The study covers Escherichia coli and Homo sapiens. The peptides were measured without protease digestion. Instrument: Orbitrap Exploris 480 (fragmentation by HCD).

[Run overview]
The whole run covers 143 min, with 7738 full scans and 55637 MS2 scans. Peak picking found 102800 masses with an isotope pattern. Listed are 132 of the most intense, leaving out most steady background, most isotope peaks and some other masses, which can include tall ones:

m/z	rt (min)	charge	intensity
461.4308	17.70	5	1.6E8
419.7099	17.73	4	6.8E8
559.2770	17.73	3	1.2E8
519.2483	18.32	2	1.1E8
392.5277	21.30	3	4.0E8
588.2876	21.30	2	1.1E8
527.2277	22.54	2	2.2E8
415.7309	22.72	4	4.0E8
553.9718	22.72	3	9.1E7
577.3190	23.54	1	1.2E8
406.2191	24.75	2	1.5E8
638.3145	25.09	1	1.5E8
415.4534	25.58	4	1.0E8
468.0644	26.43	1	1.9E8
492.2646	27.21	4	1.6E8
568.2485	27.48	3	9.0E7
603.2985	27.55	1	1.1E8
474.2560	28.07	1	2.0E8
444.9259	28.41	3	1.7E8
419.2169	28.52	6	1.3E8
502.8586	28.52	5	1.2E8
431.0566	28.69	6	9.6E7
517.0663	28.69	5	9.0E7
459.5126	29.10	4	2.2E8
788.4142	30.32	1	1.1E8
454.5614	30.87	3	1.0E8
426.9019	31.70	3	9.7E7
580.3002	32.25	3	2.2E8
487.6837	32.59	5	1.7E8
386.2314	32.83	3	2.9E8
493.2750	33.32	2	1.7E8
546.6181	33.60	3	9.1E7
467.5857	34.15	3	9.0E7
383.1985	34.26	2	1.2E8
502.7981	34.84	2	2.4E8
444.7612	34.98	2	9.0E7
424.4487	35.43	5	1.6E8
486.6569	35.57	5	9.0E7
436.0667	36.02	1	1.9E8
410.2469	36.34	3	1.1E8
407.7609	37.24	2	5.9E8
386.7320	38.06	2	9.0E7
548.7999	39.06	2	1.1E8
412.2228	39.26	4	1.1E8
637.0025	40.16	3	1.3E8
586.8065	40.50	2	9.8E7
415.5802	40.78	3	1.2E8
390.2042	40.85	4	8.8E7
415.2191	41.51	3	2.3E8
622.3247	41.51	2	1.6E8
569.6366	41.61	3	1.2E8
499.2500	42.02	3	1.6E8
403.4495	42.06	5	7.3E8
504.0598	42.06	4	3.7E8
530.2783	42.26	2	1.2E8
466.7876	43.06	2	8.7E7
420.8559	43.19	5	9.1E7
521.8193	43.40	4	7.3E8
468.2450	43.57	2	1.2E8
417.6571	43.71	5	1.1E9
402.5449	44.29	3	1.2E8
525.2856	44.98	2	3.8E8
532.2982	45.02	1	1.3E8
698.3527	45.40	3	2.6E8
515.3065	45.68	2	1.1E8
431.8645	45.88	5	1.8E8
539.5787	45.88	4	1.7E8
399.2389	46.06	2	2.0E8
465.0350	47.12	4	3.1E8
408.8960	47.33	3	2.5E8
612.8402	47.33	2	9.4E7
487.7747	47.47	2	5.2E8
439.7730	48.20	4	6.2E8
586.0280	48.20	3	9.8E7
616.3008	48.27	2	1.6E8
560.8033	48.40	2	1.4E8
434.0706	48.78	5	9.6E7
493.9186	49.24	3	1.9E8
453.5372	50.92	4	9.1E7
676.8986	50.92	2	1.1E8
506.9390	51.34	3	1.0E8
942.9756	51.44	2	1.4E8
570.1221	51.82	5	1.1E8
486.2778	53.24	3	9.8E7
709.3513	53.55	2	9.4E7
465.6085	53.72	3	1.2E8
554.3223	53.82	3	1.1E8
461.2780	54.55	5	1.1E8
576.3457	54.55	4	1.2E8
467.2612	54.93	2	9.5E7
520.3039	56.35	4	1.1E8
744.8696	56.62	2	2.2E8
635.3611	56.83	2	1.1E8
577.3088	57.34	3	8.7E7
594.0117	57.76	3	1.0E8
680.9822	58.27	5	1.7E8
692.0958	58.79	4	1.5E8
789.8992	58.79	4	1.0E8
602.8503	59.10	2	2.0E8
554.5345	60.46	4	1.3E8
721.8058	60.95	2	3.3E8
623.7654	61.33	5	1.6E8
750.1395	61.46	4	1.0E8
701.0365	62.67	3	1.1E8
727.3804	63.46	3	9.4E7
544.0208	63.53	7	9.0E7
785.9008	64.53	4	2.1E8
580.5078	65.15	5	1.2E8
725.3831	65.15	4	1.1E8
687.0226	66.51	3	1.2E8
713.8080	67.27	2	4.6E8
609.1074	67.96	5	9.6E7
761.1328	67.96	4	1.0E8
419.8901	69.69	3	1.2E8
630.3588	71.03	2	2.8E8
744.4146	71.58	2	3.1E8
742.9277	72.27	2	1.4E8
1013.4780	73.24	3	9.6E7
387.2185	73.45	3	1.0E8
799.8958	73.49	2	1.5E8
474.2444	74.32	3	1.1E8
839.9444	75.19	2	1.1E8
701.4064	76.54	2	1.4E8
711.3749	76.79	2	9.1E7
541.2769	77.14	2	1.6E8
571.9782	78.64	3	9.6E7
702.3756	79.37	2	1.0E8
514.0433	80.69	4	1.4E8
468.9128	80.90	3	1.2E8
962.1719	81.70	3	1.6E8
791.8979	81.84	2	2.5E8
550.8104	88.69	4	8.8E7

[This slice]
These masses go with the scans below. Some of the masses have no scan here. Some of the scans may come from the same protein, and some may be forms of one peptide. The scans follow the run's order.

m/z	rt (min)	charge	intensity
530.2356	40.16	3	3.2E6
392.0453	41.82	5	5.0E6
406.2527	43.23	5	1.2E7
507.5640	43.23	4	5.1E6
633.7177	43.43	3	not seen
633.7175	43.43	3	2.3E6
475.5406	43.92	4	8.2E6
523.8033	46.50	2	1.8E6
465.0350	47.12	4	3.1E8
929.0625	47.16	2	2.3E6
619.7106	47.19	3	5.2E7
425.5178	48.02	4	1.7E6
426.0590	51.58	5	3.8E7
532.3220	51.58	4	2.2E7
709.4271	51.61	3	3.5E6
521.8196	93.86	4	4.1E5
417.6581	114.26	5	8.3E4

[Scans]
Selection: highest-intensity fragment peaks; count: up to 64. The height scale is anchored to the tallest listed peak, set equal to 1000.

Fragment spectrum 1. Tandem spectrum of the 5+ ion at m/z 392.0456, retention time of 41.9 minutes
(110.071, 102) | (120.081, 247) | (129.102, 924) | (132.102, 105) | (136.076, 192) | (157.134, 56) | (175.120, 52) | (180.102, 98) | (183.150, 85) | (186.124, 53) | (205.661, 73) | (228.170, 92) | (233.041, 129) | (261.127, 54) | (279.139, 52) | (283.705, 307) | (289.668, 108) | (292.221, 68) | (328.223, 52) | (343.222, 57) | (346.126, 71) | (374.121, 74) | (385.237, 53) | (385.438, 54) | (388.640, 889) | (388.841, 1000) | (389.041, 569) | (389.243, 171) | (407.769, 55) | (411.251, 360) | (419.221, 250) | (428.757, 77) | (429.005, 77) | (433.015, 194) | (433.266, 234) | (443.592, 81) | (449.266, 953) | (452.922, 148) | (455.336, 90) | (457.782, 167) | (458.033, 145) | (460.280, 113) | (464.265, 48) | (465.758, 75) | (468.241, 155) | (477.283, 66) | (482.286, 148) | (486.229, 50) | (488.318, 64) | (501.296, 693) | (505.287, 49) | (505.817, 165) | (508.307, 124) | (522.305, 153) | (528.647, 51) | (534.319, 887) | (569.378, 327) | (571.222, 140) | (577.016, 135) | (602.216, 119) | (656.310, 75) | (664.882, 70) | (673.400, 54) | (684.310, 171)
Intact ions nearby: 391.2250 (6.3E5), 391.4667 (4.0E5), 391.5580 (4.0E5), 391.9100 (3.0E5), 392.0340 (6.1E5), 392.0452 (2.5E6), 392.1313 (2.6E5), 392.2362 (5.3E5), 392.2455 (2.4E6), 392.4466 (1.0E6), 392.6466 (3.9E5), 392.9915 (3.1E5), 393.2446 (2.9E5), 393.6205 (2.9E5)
Sequence: KVKVGVNGFGRIGRLVTR - confident
Source protein: Glyceraldehyde-3-phosphate dehydrogenase (GAPDH, P04406)
Fragment assignments: 120.081: imm(F); 175.120: y1; 228.170: b2; 343.222: y9³⁺; 388.640: parent-NH3⁵⁺; 388.841: parent-NH3⁵⁺ M+1; 389.041: parent-NH3⁵⁺ M+2; 389.243: parent-NH3⁵⁺ M+3; 407.769: y7²⁺; 411.251: y11³⁺; 449.266: y12³⁺; 455.336: b4; 482.286: y13³⁺; 488.318: y4; 501.296: y14³⁺; 505.817: y9-NH3²⁺; 534.319: y15³⁺; 577.016: y16³⁺; 664.882: y12-NH3²⁺; 673.400: y12²⁺

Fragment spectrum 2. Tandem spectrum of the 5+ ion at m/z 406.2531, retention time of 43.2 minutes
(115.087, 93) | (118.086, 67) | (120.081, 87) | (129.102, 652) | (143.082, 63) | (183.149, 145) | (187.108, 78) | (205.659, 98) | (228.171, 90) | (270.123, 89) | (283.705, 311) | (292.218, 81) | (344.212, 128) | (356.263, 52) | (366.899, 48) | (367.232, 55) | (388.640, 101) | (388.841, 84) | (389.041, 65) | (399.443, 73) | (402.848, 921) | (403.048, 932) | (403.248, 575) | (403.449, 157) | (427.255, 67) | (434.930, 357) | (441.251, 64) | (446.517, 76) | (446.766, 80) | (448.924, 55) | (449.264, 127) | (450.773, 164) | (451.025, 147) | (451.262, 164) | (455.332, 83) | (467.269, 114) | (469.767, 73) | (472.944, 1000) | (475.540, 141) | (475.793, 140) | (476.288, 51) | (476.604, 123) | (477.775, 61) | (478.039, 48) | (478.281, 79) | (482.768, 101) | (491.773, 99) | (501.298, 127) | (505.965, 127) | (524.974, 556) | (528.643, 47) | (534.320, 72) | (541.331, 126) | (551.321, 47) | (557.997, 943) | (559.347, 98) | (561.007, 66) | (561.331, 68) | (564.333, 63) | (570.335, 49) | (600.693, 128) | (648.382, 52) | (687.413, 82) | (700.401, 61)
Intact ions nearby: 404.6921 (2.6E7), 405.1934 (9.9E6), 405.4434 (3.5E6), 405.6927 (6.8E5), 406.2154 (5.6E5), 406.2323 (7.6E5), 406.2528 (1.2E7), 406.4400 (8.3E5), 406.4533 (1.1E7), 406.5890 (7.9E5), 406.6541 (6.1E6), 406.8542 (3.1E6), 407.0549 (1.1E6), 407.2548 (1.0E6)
Against scan 1, this peptide measures about 71.04 Da heavier. Recurring here: scan 1's b2 and b4. Moved by the same mass, divided by the ion's charge: scan 1's y4 to 559.347 (y5 here), y9³⁺ to 366.899 (y10³⁺ here), y11³⁺ to 434.930 (y12³⁺ here), y12³⁺ to 472.944 (y13³⁺ here), y13³⁺ to 505.965 (y14³⁺ here).
Sequence: KVKVGVNGFGRIGRLVTRA - confident
Source protein: Glyceraldehyde-3-phosphate dehydrogenase (GAPDH, P04406)
Fragment assignments: 120.081: imm(F); 228.171: b2; 356.263: b3; 366.899: y10³⁺; 367.232: y10³⁺ M+1; 402.848: parent-NH3⁵⁺; 403.048: parent-NH3⁵⁺ M+1; 403.248: parent-NH3⁵⁺ M+2; 403.449: parent-NH3⁵⁺ M+3; 434.930: y12³⁺; 455.332: b4; 472.944: y13³⁺; 505.965: y14³⁺; 524.974: y15³⁺; 541.331: y10-NH3²⁺; 557.997: y16³⁺; 559.347: y5; 561.007: b16³⁺; 600.693: y17³⁺; 648.382: b13-NH3²⁺; 700.401: y13-NH3²⁺

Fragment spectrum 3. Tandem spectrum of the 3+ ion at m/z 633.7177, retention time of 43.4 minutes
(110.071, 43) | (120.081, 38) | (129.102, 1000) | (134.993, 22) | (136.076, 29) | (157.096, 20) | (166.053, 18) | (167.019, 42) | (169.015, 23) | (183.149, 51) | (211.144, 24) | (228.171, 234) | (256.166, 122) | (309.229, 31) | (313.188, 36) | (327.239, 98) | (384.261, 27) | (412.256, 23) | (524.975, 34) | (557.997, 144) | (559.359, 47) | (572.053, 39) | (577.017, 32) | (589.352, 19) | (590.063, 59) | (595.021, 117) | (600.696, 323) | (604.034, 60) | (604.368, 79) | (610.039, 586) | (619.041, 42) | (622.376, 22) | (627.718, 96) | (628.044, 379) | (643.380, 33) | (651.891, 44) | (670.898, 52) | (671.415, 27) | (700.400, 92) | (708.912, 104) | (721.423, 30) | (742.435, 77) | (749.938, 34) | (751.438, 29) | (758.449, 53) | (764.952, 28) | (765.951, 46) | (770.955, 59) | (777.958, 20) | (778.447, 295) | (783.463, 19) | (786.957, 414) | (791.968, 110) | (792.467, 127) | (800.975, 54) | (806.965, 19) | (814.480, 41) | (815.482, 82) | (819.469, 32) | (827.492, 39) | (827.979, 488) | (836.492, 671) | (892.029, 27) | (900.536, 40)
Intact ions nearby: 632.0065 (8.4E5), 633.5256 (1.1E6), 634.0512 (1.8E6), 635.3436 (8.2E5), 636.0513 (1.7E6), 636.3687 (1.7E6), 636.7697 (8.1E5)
Compared with scan 2, this peptide measures about 128.10 Da lighter. Shared peaks include that scan's y5, y15³⁺, y16³⁺ and y17³⁺. Moved by the same mass: that scan's b3 to 228.171 (b2 here), b4 to 327.239 (b3 here).
Sequence: VKVGVNGFGRIGRLVTRA - fairly confident
Source protein: Glyceraldehyde-3-phosphate dehydrogenase (GAPDH, P04406)
Fragment assignments: 120.081: imm(F); 129.102: int. VG-CO; 157.096: int. VG; 211.144: b2-NH3; 228.171: b2; 256.166: int. VGV; 309.229: b3-H2O; 327.239: b3; 384.261: b4; 524.975: y15³⁺; 557.997: y16³⁺; 559.359: y5; 600.696: y17³⁺; 627.718: parent-H2O³⁺; 628.044: parent-NH3³⁺; 643.380: y12-NH3²⁺; 651.891: y12²⁺; 670.898: b13²⁺; 700.400: y13-NH3²⁺; 708.912: y13²⁺; 749.938: y14-NH3²⁺; 758.449: y14²⁺; 777.958: y15-H2O²⁺; 778.447: y15-NH3²⁺; 786.957: y15²⁺; 827.492: b16²⁺; 827.979: y16-NH3²⁺; 836.492: y16²⁺; 892.029: y17-NH3²⁺; 900.536: y17²⁺

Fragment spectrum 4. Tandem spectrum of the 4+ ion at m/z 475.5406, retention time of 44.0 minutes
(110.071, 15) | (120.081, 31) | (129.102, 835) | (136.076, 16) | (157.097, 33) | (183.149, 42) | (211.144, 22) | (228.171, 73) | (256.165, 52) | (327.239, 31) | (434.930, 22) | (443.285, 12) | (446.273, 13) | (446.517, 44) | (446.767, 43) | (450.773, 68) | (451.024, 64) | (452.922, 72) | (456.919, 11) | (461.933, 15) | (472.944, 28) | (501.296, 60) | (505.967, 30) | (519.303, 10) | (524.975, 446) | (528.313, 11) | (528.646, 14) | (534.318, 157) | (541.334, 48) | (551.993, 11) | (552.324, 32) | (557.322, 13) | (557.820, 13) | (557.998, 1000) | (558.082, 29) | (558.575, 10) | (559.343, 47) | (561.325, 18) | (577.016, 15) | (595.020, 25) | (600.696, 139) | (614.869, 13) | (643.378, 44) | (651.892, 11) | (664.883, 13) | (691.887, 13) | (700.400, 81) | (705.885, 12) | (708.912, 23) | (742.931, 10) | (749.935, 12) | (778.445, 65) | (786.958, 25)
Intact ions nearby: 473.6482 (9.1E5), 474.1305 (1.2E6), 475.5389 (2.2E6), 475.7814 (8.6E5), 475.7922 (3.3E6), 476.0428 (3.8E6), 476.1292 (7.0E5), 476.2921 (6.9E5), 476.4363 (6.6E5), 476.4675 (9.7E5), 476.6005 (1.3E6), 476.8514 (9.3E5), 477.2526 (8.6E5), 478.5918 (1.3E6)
The same neutral mass as scan 3, at another charge. Recurring here: that scan's b2, b3, y12²⁺, y13²⁺, y15²⁺, y15³⁺, y16³⁺ and y17³⁺.
Sequence: VKVGVNGFGRIGRLVTRA - confident
Source protein: Glyceraldehyde-3-phosphate dehydrogenase (GAPDH, P04406)
Fragment assignments: 120.081: imm(F); 129.102: int. VG-CO; 157.097: int. VG; 211.144: b2-NH3; 228.171: b2; 256.165: int. VGV; 327.239: b3; 434.930: y12³⁺; 443.285: y8²⁺; 446.273: y4; 450.773: y17⁴⁺; 451.024: y17⁴⁺ M+1; 472.944: y13³⁺; 505.967: y14³⁺; 524.975: y15³⁺; 541.334: y10-NH3²⁺; 557.998: y16³⁺; 600.696: y17³⁺; 614.869: y11-NH3²⁺; 643.378: y12-NH3²⁺; 651.892: y12²⁺; 700.400: y13-NH3²⁺; 708.912: y13²⁺; 749.935: y14-NH3²⁺; 778.445: y15-NH3²⁺; 786.958: y15²⁺

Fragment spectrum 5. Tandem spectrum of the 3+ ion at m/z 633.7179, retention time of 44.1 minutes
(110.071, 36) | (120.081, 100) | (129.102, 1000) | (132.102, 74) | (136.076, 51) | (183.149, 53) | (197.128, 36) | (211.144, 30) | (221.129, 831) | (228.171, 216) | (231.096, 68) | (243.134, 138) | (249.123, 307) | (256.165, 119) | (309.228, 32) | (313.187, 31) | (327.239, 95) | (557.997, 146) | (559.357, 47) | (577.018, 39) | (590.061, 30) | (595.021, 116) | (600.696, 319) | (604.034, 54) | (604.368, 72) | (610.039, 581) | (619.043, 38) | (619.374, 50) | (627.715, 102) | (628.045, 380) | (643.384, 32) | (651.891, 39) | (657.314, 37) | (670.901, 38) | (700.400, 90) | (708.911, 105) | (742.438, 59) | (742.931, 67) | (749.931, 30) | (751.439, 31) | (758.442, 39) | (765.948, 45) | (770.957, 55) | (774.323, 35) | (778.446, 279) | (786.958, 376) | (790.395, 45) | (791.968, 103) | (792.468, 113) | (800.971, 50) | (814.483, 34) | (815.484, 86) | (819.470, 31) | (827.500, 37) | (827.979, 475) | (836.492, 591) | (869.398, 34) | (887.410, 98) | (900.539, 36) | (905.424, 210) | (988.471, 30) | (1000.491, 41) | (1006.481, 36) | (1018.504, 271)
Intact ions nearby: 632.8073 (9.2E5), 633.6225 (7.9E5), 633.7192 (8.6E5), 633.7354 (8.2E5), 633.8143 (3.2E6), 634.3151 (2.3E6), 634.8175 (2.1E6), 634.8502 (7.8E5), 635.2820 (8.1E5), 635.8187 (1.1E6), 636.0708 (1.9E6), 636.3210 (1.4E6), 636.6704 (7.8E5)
Same precursor as scan 3. The peaks in common include that scan's y12²⁺, y13²⁺, y14²⁺, y15²⁺, y16²⁺, y16³⁺, y17²⁺ and y17³⁺.
Sequence: VKVGVNGFGRIGRLVTRA - fairly confident
Source protein: Glyceraldehyde-3-phosphate dehydrogenase (GAPDH, P04406)
Fragment assignments: 120.081: imm(F); 211.144: b2-NH3; 228.171: b2; 256.165: int. VGV; 309.228: b3-H2O; 327.239: b3; 557.997: y16³⁺; 559.357: y5; 600.696: y17³⁺; 627.715: parent-H2O³⁺; 628.045: parent-NH3³⁺; 643.384: y12-NH3²⁺; 651.891: y12²⁺; 670.901: b13²⁺; 700.400: y13-NH3²⁺; 708.911: y13²⁺; 749.931: y14-NH3²⁺; 758.442: y14²⁺; 778.446: y15-NH3²⁺; 786.958: y15²⁺; 827.500: b16²⁺; 827.979: y16-NH3²⁺; 836.492: y16²⁺; 900.539: y17²⁺

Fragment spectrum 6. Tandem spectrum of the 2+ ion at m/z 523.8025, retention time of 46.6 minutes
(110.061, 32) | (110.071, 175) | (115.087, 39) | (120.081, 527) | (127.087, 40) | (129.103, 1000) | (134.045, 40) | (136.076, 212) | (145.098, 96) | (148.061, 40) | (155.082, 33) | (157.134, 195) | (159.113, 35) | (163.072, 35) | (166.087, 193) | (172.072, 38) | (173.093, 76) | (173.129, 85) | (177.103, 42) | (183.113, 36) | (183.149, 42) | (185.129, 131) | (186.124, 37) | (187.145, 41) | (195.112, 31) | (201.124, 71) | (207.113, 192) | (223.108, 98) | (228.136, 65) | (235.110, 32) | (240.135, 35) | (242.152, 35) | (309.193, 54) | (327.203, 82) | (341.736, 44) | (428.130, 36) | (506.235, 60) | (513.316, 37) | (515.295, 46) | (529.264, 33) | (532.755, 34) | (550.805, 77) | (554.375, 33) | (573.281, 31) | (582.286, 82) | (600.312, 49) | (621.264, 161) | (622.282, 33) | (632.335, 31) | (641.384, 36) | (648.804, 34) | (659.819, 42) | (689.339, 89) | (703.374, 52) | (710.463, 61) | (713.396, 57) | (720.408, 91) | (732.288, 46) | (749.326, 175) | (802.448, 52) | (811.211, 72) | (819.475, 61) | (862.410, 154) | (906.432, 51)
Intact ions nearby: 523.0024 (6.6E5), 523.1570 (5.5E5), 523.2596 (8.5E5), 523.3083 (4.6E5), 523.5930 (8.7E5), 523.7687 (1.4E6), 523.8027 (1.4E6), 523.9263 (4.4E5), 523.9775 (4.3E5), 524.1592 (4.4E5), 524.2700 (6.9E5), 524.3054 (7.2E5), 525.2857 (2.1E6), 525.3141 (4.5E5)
Sequence: (+42.01)-GKVKVGVNGF - confident
Source protein: Glyceraldehyde-3-phosphate dehydrogenase (GAPDH, P04406)
Fragment assignments: 120.081: imm(F); 166.087: y1; 223.108: y2; 228.136: b2; 309.193: b3-H2O; 327.203: b3; 515.295: parent-NH3²⁺; 554.375: b5; 703.374: y7-NH3; 710.463: b7; 720.408: y7; 802.448: y8-NH3; 819.475: y8

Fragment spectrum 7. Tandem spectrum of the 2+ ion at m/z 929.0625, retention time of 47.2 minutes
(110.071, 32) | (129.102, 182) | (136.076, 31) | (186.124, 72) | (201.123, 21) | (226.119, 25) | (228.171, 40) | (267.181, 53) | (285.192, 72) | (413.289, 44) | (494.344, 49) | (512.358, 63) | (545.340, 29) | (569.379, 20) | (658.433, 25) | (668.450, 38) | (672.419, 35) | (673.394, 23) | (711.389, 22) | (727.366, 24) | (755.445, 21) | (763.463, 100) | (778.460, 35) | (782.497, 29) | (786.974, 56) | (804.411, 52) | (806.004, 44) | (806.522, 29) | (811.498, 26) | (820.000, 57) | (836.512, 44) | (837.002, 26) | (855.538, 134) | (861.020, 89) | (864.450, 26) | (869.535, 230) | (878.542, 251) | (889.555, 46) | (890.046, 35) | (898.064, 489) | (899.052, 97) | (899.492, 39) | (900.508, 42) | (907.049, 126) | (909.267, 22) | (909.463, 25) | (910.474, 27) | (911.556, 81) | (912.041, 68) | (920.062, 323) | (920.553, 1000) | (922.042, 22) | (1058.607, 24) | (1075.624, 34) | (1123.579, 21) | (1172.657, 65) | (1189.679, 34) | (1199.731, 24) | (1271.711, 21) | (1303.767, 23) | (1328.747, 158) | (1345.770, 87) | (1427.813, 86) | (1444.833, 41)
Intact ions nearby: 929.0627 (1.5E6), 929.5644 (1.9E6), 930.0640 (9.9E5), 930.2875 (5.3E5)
Sequence: GKVKVGVNGFGRIGRLVT - confident
Source protein: Glyceraldehyde-3-phosphate dehydrogenase (GAPDH, P04406)
Fragment assignments: 186.124: b2; 201.123: y2-H2O; 228.171: int. KV; 267.181: b3-H2O; 285.192: b3; 413.289: b4; 494.344: b5-H2O; 512.358: b5; 545.340: y5; 569.379: b6; 658.433: y6; 668.450: b7; 673.394: y13²⁺; 763.463: b15²⁺; 778.460: y15-NH3²⁺; 782.497: b8; 786.974: y15²⁺; 811.498: b16-NH3²⁺; 820.000: b16²⁺; 836.512: y16²⁺; 861.020: b17-NH3²⁺; 869.535: b17²⁺; 920.062: parent-H2O²⁺; 920.553: parent-NH3²⁺; 1058.607: y10-NH3; 1075.624: y10; 1172.657: y11-NH3; 1189.679: y11; 1271.711: y12-NH3; 1328.747: y13-NH3; 1345.770: y13; 1427.813: y14-NH3; 1444.833: y14

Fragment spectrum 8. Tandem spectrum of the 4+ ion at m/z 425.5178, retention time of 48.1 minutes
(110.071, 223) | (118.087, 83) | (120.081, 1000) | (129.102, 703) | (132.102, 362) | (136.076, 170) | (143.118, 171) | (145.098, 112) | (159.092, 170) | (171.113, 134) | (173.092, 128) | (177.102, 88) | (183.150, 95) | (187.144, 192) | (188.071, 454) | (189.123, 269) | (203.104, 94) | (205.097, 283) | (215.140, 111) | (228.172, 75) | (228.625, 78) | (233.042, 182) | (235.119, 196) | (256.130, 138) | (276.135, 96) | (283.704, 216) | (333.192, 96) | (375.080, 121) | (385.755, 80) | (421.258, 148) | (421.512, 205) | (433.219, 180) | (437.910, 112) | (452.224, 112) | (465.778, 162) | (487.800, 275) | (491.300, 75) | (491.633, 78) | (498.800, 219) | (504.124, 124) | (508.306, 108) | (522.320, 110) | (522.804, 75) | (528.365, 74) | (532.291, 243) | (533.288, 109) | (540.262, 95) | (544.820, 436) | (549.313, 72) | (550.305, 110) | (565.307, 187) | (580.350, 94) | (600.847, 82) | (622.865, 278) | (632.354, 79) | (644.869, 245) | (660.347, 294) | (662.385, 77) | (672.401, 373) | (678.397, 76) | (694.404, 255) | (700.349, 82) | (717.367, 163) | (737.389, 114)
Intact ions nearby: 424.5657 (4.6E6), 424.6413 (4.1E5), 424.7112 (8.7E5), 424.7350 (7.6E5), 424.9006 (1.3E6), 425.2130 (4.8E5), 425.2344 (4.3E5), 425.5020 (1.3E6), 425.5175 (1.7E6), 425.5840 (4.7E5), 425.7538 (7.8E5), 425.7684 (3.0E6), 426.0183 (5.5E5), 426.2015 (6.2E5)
Compared with scan 1, this peptide measures about 257.15 Da lighter. Recurring here: scan 1's b2. Moved by the same mass, divided by the ion's charge: scan 1's y12²⁺ to 544.820 (y10²⁺ here), y16³⁺ to 491.300 (y14³⁺ here).
Sequence: KVKVGVNGFGRIGRLV - fairly confident
Source protein: Glyceraldehyde-3-phosphate dehydrogenase (GAPDH, P04406)
Fragment assignments: 118.087: y1; 120.081: imm(F); 228.172: b2; 385.755: y7²⁺; 421.258: parent-NH3⁴⁺; 421.512: parent-NH3⁴⁺ M+1; 487.800: y9²⁺; 491.300: y14³⁺; 491.633: y14³⁺ M+1; 544.820: y10²⁺; 622.865: y12²⁺; 672.401: y13²⁺

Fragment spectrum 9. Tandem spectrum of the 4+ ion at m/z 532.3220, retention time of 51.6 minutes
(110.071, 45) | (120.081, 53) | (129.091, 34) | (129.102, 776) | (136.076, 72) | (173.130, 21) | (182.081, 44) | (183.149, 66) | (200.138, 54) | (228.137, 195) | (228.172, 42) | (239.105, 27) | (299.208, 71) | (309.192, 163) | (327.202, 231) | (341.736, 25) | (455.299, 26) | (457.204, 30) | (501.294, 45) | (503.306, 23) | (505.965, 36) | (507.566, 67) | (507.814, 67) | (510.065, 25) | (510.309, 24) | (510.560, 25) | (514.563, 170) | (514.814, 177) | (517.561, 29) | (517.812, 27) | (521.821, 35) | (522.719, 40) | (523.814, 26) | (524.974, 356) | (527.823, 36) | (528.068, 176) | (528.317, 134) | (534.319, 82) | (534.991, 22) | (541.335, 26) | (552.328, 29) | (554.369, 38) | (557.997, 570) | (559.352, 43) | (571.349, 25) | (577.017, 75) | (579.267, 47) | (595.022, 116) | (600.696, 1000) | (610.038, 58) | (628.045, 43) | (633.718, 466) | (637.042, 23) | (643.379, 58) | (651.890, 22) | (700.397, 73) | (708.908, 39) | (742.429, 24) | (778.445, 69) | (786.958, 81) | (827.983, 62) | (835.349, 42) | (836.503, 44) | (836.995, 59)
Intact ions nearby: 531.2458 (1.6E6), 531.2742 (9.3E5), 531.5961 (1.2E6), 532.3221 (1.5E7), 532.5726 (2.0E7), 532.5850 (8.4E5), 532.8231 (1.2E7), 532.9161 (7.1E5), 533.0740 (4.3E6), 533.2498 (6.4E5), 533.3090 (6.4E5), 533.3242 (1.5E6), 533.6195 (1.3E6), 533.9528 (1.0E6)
Against scan 6, this peptide measures about 1079.67 Da heavier. Recurring here: scan 6's b2, b3 and b5.
Sequence: (+42.01)-GKVKVGVNGFGRIGRLVTRA - fairly confident
Source protein: Glyceraldehyde-3-phosphate dehydrogenase (GAPDH, P04406)
Fragment assignments: 120.081: imm(F); 200.138: a2; 228.137: b2; 228.172: int. KV; 299.208: a3; 309.192: b3-H2O; 327.202: b3; 455.299: b4; 505.965: y14³⁺; 507.566: y19⁴⁺; 507.814: y19⁴⁺ M+1; 524.974: y15³⁺; 527.823: parent-H2O⁴⁺; 528.068: parent-NH3⁴⁺; 528.317: parent-NH3⁴⁺ M+1; 541.335: y10-NH3²⁺; 554.369: b5; 557.997: y16³⁺; 559.352: y5; 600.696: y17³⁺; 633.718: y18³⁺; 643.379: y12-NH3²⁺; 651.890: y12²⁺; 700.397: y13-NH3²⁺; 708.908: y13²⁺; 778.445: y15-NH3²⁺; 786.958: y15²⁺; 827.983: y16-NH3²⁺; 836.503: y16²⁺

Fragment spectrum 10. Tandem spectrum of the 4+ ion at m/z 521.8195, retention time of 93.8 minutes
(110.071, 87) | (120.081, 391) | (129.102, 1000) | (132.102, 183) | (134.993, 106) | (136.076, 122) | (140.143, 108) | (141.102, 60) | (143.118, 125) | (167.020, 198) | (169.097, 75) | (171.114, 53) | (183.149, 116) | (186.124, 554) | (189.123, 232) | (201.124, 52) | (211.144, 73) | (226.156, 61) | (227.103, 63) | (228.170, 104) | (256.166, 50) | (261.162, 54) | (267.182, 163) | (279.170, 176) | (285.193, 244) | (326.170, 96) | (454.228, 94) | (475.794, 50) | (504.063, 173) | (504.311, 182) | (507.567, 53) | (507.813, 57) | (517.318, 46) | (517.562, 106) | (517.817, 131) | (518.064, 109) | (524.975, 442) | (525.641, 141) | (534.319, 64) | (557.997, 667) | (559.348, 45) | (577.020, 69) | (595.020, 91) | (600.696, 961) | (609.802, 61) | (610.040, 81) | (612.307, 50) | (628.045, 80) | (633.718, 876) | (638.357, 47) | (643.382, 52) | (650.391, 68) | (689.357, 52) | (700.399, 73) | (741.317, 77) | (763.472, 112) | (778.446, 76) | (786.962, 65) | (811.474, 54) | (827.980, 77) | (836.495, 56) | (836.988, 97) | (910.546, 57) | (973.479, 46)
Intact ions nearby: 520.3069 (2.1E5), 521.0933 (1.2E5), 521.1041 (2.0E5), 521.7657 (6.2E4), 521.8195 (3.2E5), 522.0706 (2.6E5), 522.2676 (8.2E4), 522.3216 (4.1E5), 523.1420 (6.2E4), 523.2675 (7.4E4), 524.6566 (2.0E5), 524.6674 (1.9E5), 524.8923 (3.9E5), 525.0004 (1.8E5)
Against scan 9, the neutral mass is about 42.01 Da lighter. Recurring here: that scan's y15²⁺, y15³⁺, y16²⁺, y16³⁺, y17³⁺, y18³⁺ and y19⁴⁺. Moved by the same mass: scan 9's b2 to 186.124, b3 to 285.193.
Sequence: GKVKVGVNGFGRIGRLVTRA - fairly confident
Source protein: Glyceraldehyde-3-phosphate dehydrogenase (GAPDH, P04406)
Fragment assignments: 120.081: imm(F); 143.118: int. IG-CO; 169.097: b2-NH3; 171.114: int. IG; 186.124: b2; 201.124: int. VT; 228.170: int. KV; 256.166: int. VGV; 267.182: b3-H2O; 285.193: b3; 507.567: y19⁴⁺; 507.813: y19⁴⁺ M+1; 517.318: parent-H2O⁴⁺; 517.562: parent-NH3⁴⁺; 517.817: parent-NH3⁴⁺ M+1; 518.064: parent-NH3⁴⁺ M+2; 524.975: y15³⁺; 557.997: y16³⁺; 600.696: y17³⁺; 633.718: y18³⁺; 643.382: y12-NH3²⁺; 700.399: y13-NH3²⁺; 778.446: y15-NH3²⁺; 786.962: y15²⁺; 827.980: y16-NH3²⁺; 836.495: y16²⁺

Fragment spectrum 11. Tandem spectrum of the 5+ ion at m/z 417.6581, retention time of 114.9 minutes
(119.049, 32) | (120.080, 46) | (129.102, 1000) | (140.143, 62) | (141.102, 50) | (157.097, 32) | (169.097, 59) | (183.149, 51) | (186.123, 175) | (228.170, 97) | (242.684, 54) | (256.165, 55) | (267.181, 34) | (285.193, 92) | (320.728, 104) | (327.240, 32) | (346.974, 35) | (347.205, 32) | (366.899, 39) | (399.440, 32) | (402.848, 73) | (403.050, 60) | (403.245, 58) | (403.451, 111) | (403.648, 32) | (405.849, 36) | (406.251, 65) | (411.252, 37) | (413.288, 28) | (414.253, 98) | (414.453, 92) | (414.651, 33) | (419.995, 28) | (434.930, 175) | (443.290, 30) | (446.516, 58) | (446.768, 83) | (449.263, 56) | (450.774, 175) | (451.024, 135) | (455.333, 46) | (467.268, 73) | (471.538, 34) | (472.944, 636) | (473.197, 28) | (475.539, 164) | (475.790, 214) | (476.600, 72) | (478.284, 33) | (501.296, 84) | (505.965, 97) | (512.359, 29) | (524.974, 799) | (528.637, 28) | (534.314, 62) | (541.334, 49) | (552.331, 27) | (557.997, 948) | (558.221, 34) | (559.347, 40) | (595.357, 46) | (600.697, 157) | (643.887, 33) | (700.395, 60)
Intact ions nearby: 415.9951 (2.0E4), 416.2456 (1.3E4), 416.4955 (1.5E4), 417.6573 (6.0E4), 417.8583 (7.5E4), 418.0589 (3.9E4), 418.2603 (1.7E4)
The same neutral mass as scan 10, in a different charge state, but 21 min later. Shared peaks include that scan's b2, b3, y15³⁺, y16³⁺ and y17³⁺.
Sequence: GKVKVGVNGFGRIGRLVTRA - confident
Source protein: Glyceraldehyde-3-phosphate dehydrogenase (GAPDH, P04406)
Fragment assignments: 120.080: imm(F); 129.102: int. VG-CO; 157.097: int. VG; 169.097: b2-NH3; 186.123: b2; 228.170: int. KV; 256.165: int. VGV; 267.181: b3-H2O; 285.193: b3; 327.240: int. VKV; 347.205: y3; 366.899: y10³⁺; 406.251: y19⁵⁺; 411.252: b9-H2O²⁺; 413.288: b4; 414.253: parent-NH3⁵⁺; 414.453: parent-NH3⁵⁺ M+1; 414.651: parent-NH3⁵⁺ M+2; 434.930: y12³⁺; 443.290: y8²⁺; 455.333: int. KVKV; 472.944: y13³⁺; 505.965: y14³⁺; 512.359: b5; 524.974: y15³⁺; 541.334: y10-NH3²⁺; 557.997: y16³⁺; 559.347: y5; 600.697: y17³⁺; 700.395: y13-NH3²⁺

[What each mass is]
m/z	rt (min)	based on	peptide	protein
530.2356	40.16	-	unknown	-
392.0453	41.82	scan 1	KVKVGVNGFGRIGRLVTR	GAPDH
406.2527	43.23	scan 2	KVKVGVNGFGRIGRLVTRA	GAPDH
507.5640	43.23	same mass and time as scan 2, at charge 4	KVKVGVNGFGRIGRLVTRA	GAPDH
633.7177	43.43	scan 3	VKVGVNGFGRIGRLVTRA	GAPDH
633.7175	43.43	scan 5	VKVGVNGFGRIGRLVTRA	GAPDH
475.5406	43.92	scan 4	VKVGVNGFGRIGRLVTRA	GAPDH
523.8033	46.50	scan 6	(+42.01)-GKVKVGVNGF	GAPDH
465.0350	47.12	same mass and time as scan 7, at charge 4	GKVKVGVNGFGRIGRLVT	GAPDH
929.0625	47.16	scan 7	GKVKVGVNGFGRIGRLVT	GAPDH
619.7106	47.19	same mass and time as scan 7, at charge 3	GKVKVGVNGFGRIGRLVT	GAPDH
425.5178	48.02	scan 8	KVKVGVNGFGRIGRLV	GAPDH
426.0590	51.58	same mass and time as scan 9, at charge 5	(+42.01)-GKVKVGVNGFGRIGRLVTRA	GAPDH
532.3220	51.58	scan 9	(+42.01)-GKVKVGVNGFGRIGRLVTRA	GAPDH
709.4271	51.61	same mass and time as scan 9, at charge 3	(+42.01)-GKVKVGVNGFGRIGRLVTRA	GAPDH
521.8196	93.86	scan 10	GKVKVGVNGFGRIGRLVTRA	GAPDH
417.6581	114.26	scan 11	GKVKVGVNGFGRIGRLVTRA	GAPDH

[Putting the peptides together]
- Scans 1, 2, 3, 4, 5, 6, 7, 8, 9, 10 and 11: 7 peptides of Glyceraldehyde-3-phosphate dehydrogenase (GAPDH, P04406). These scans cover residues 2-21 of its 335 residues.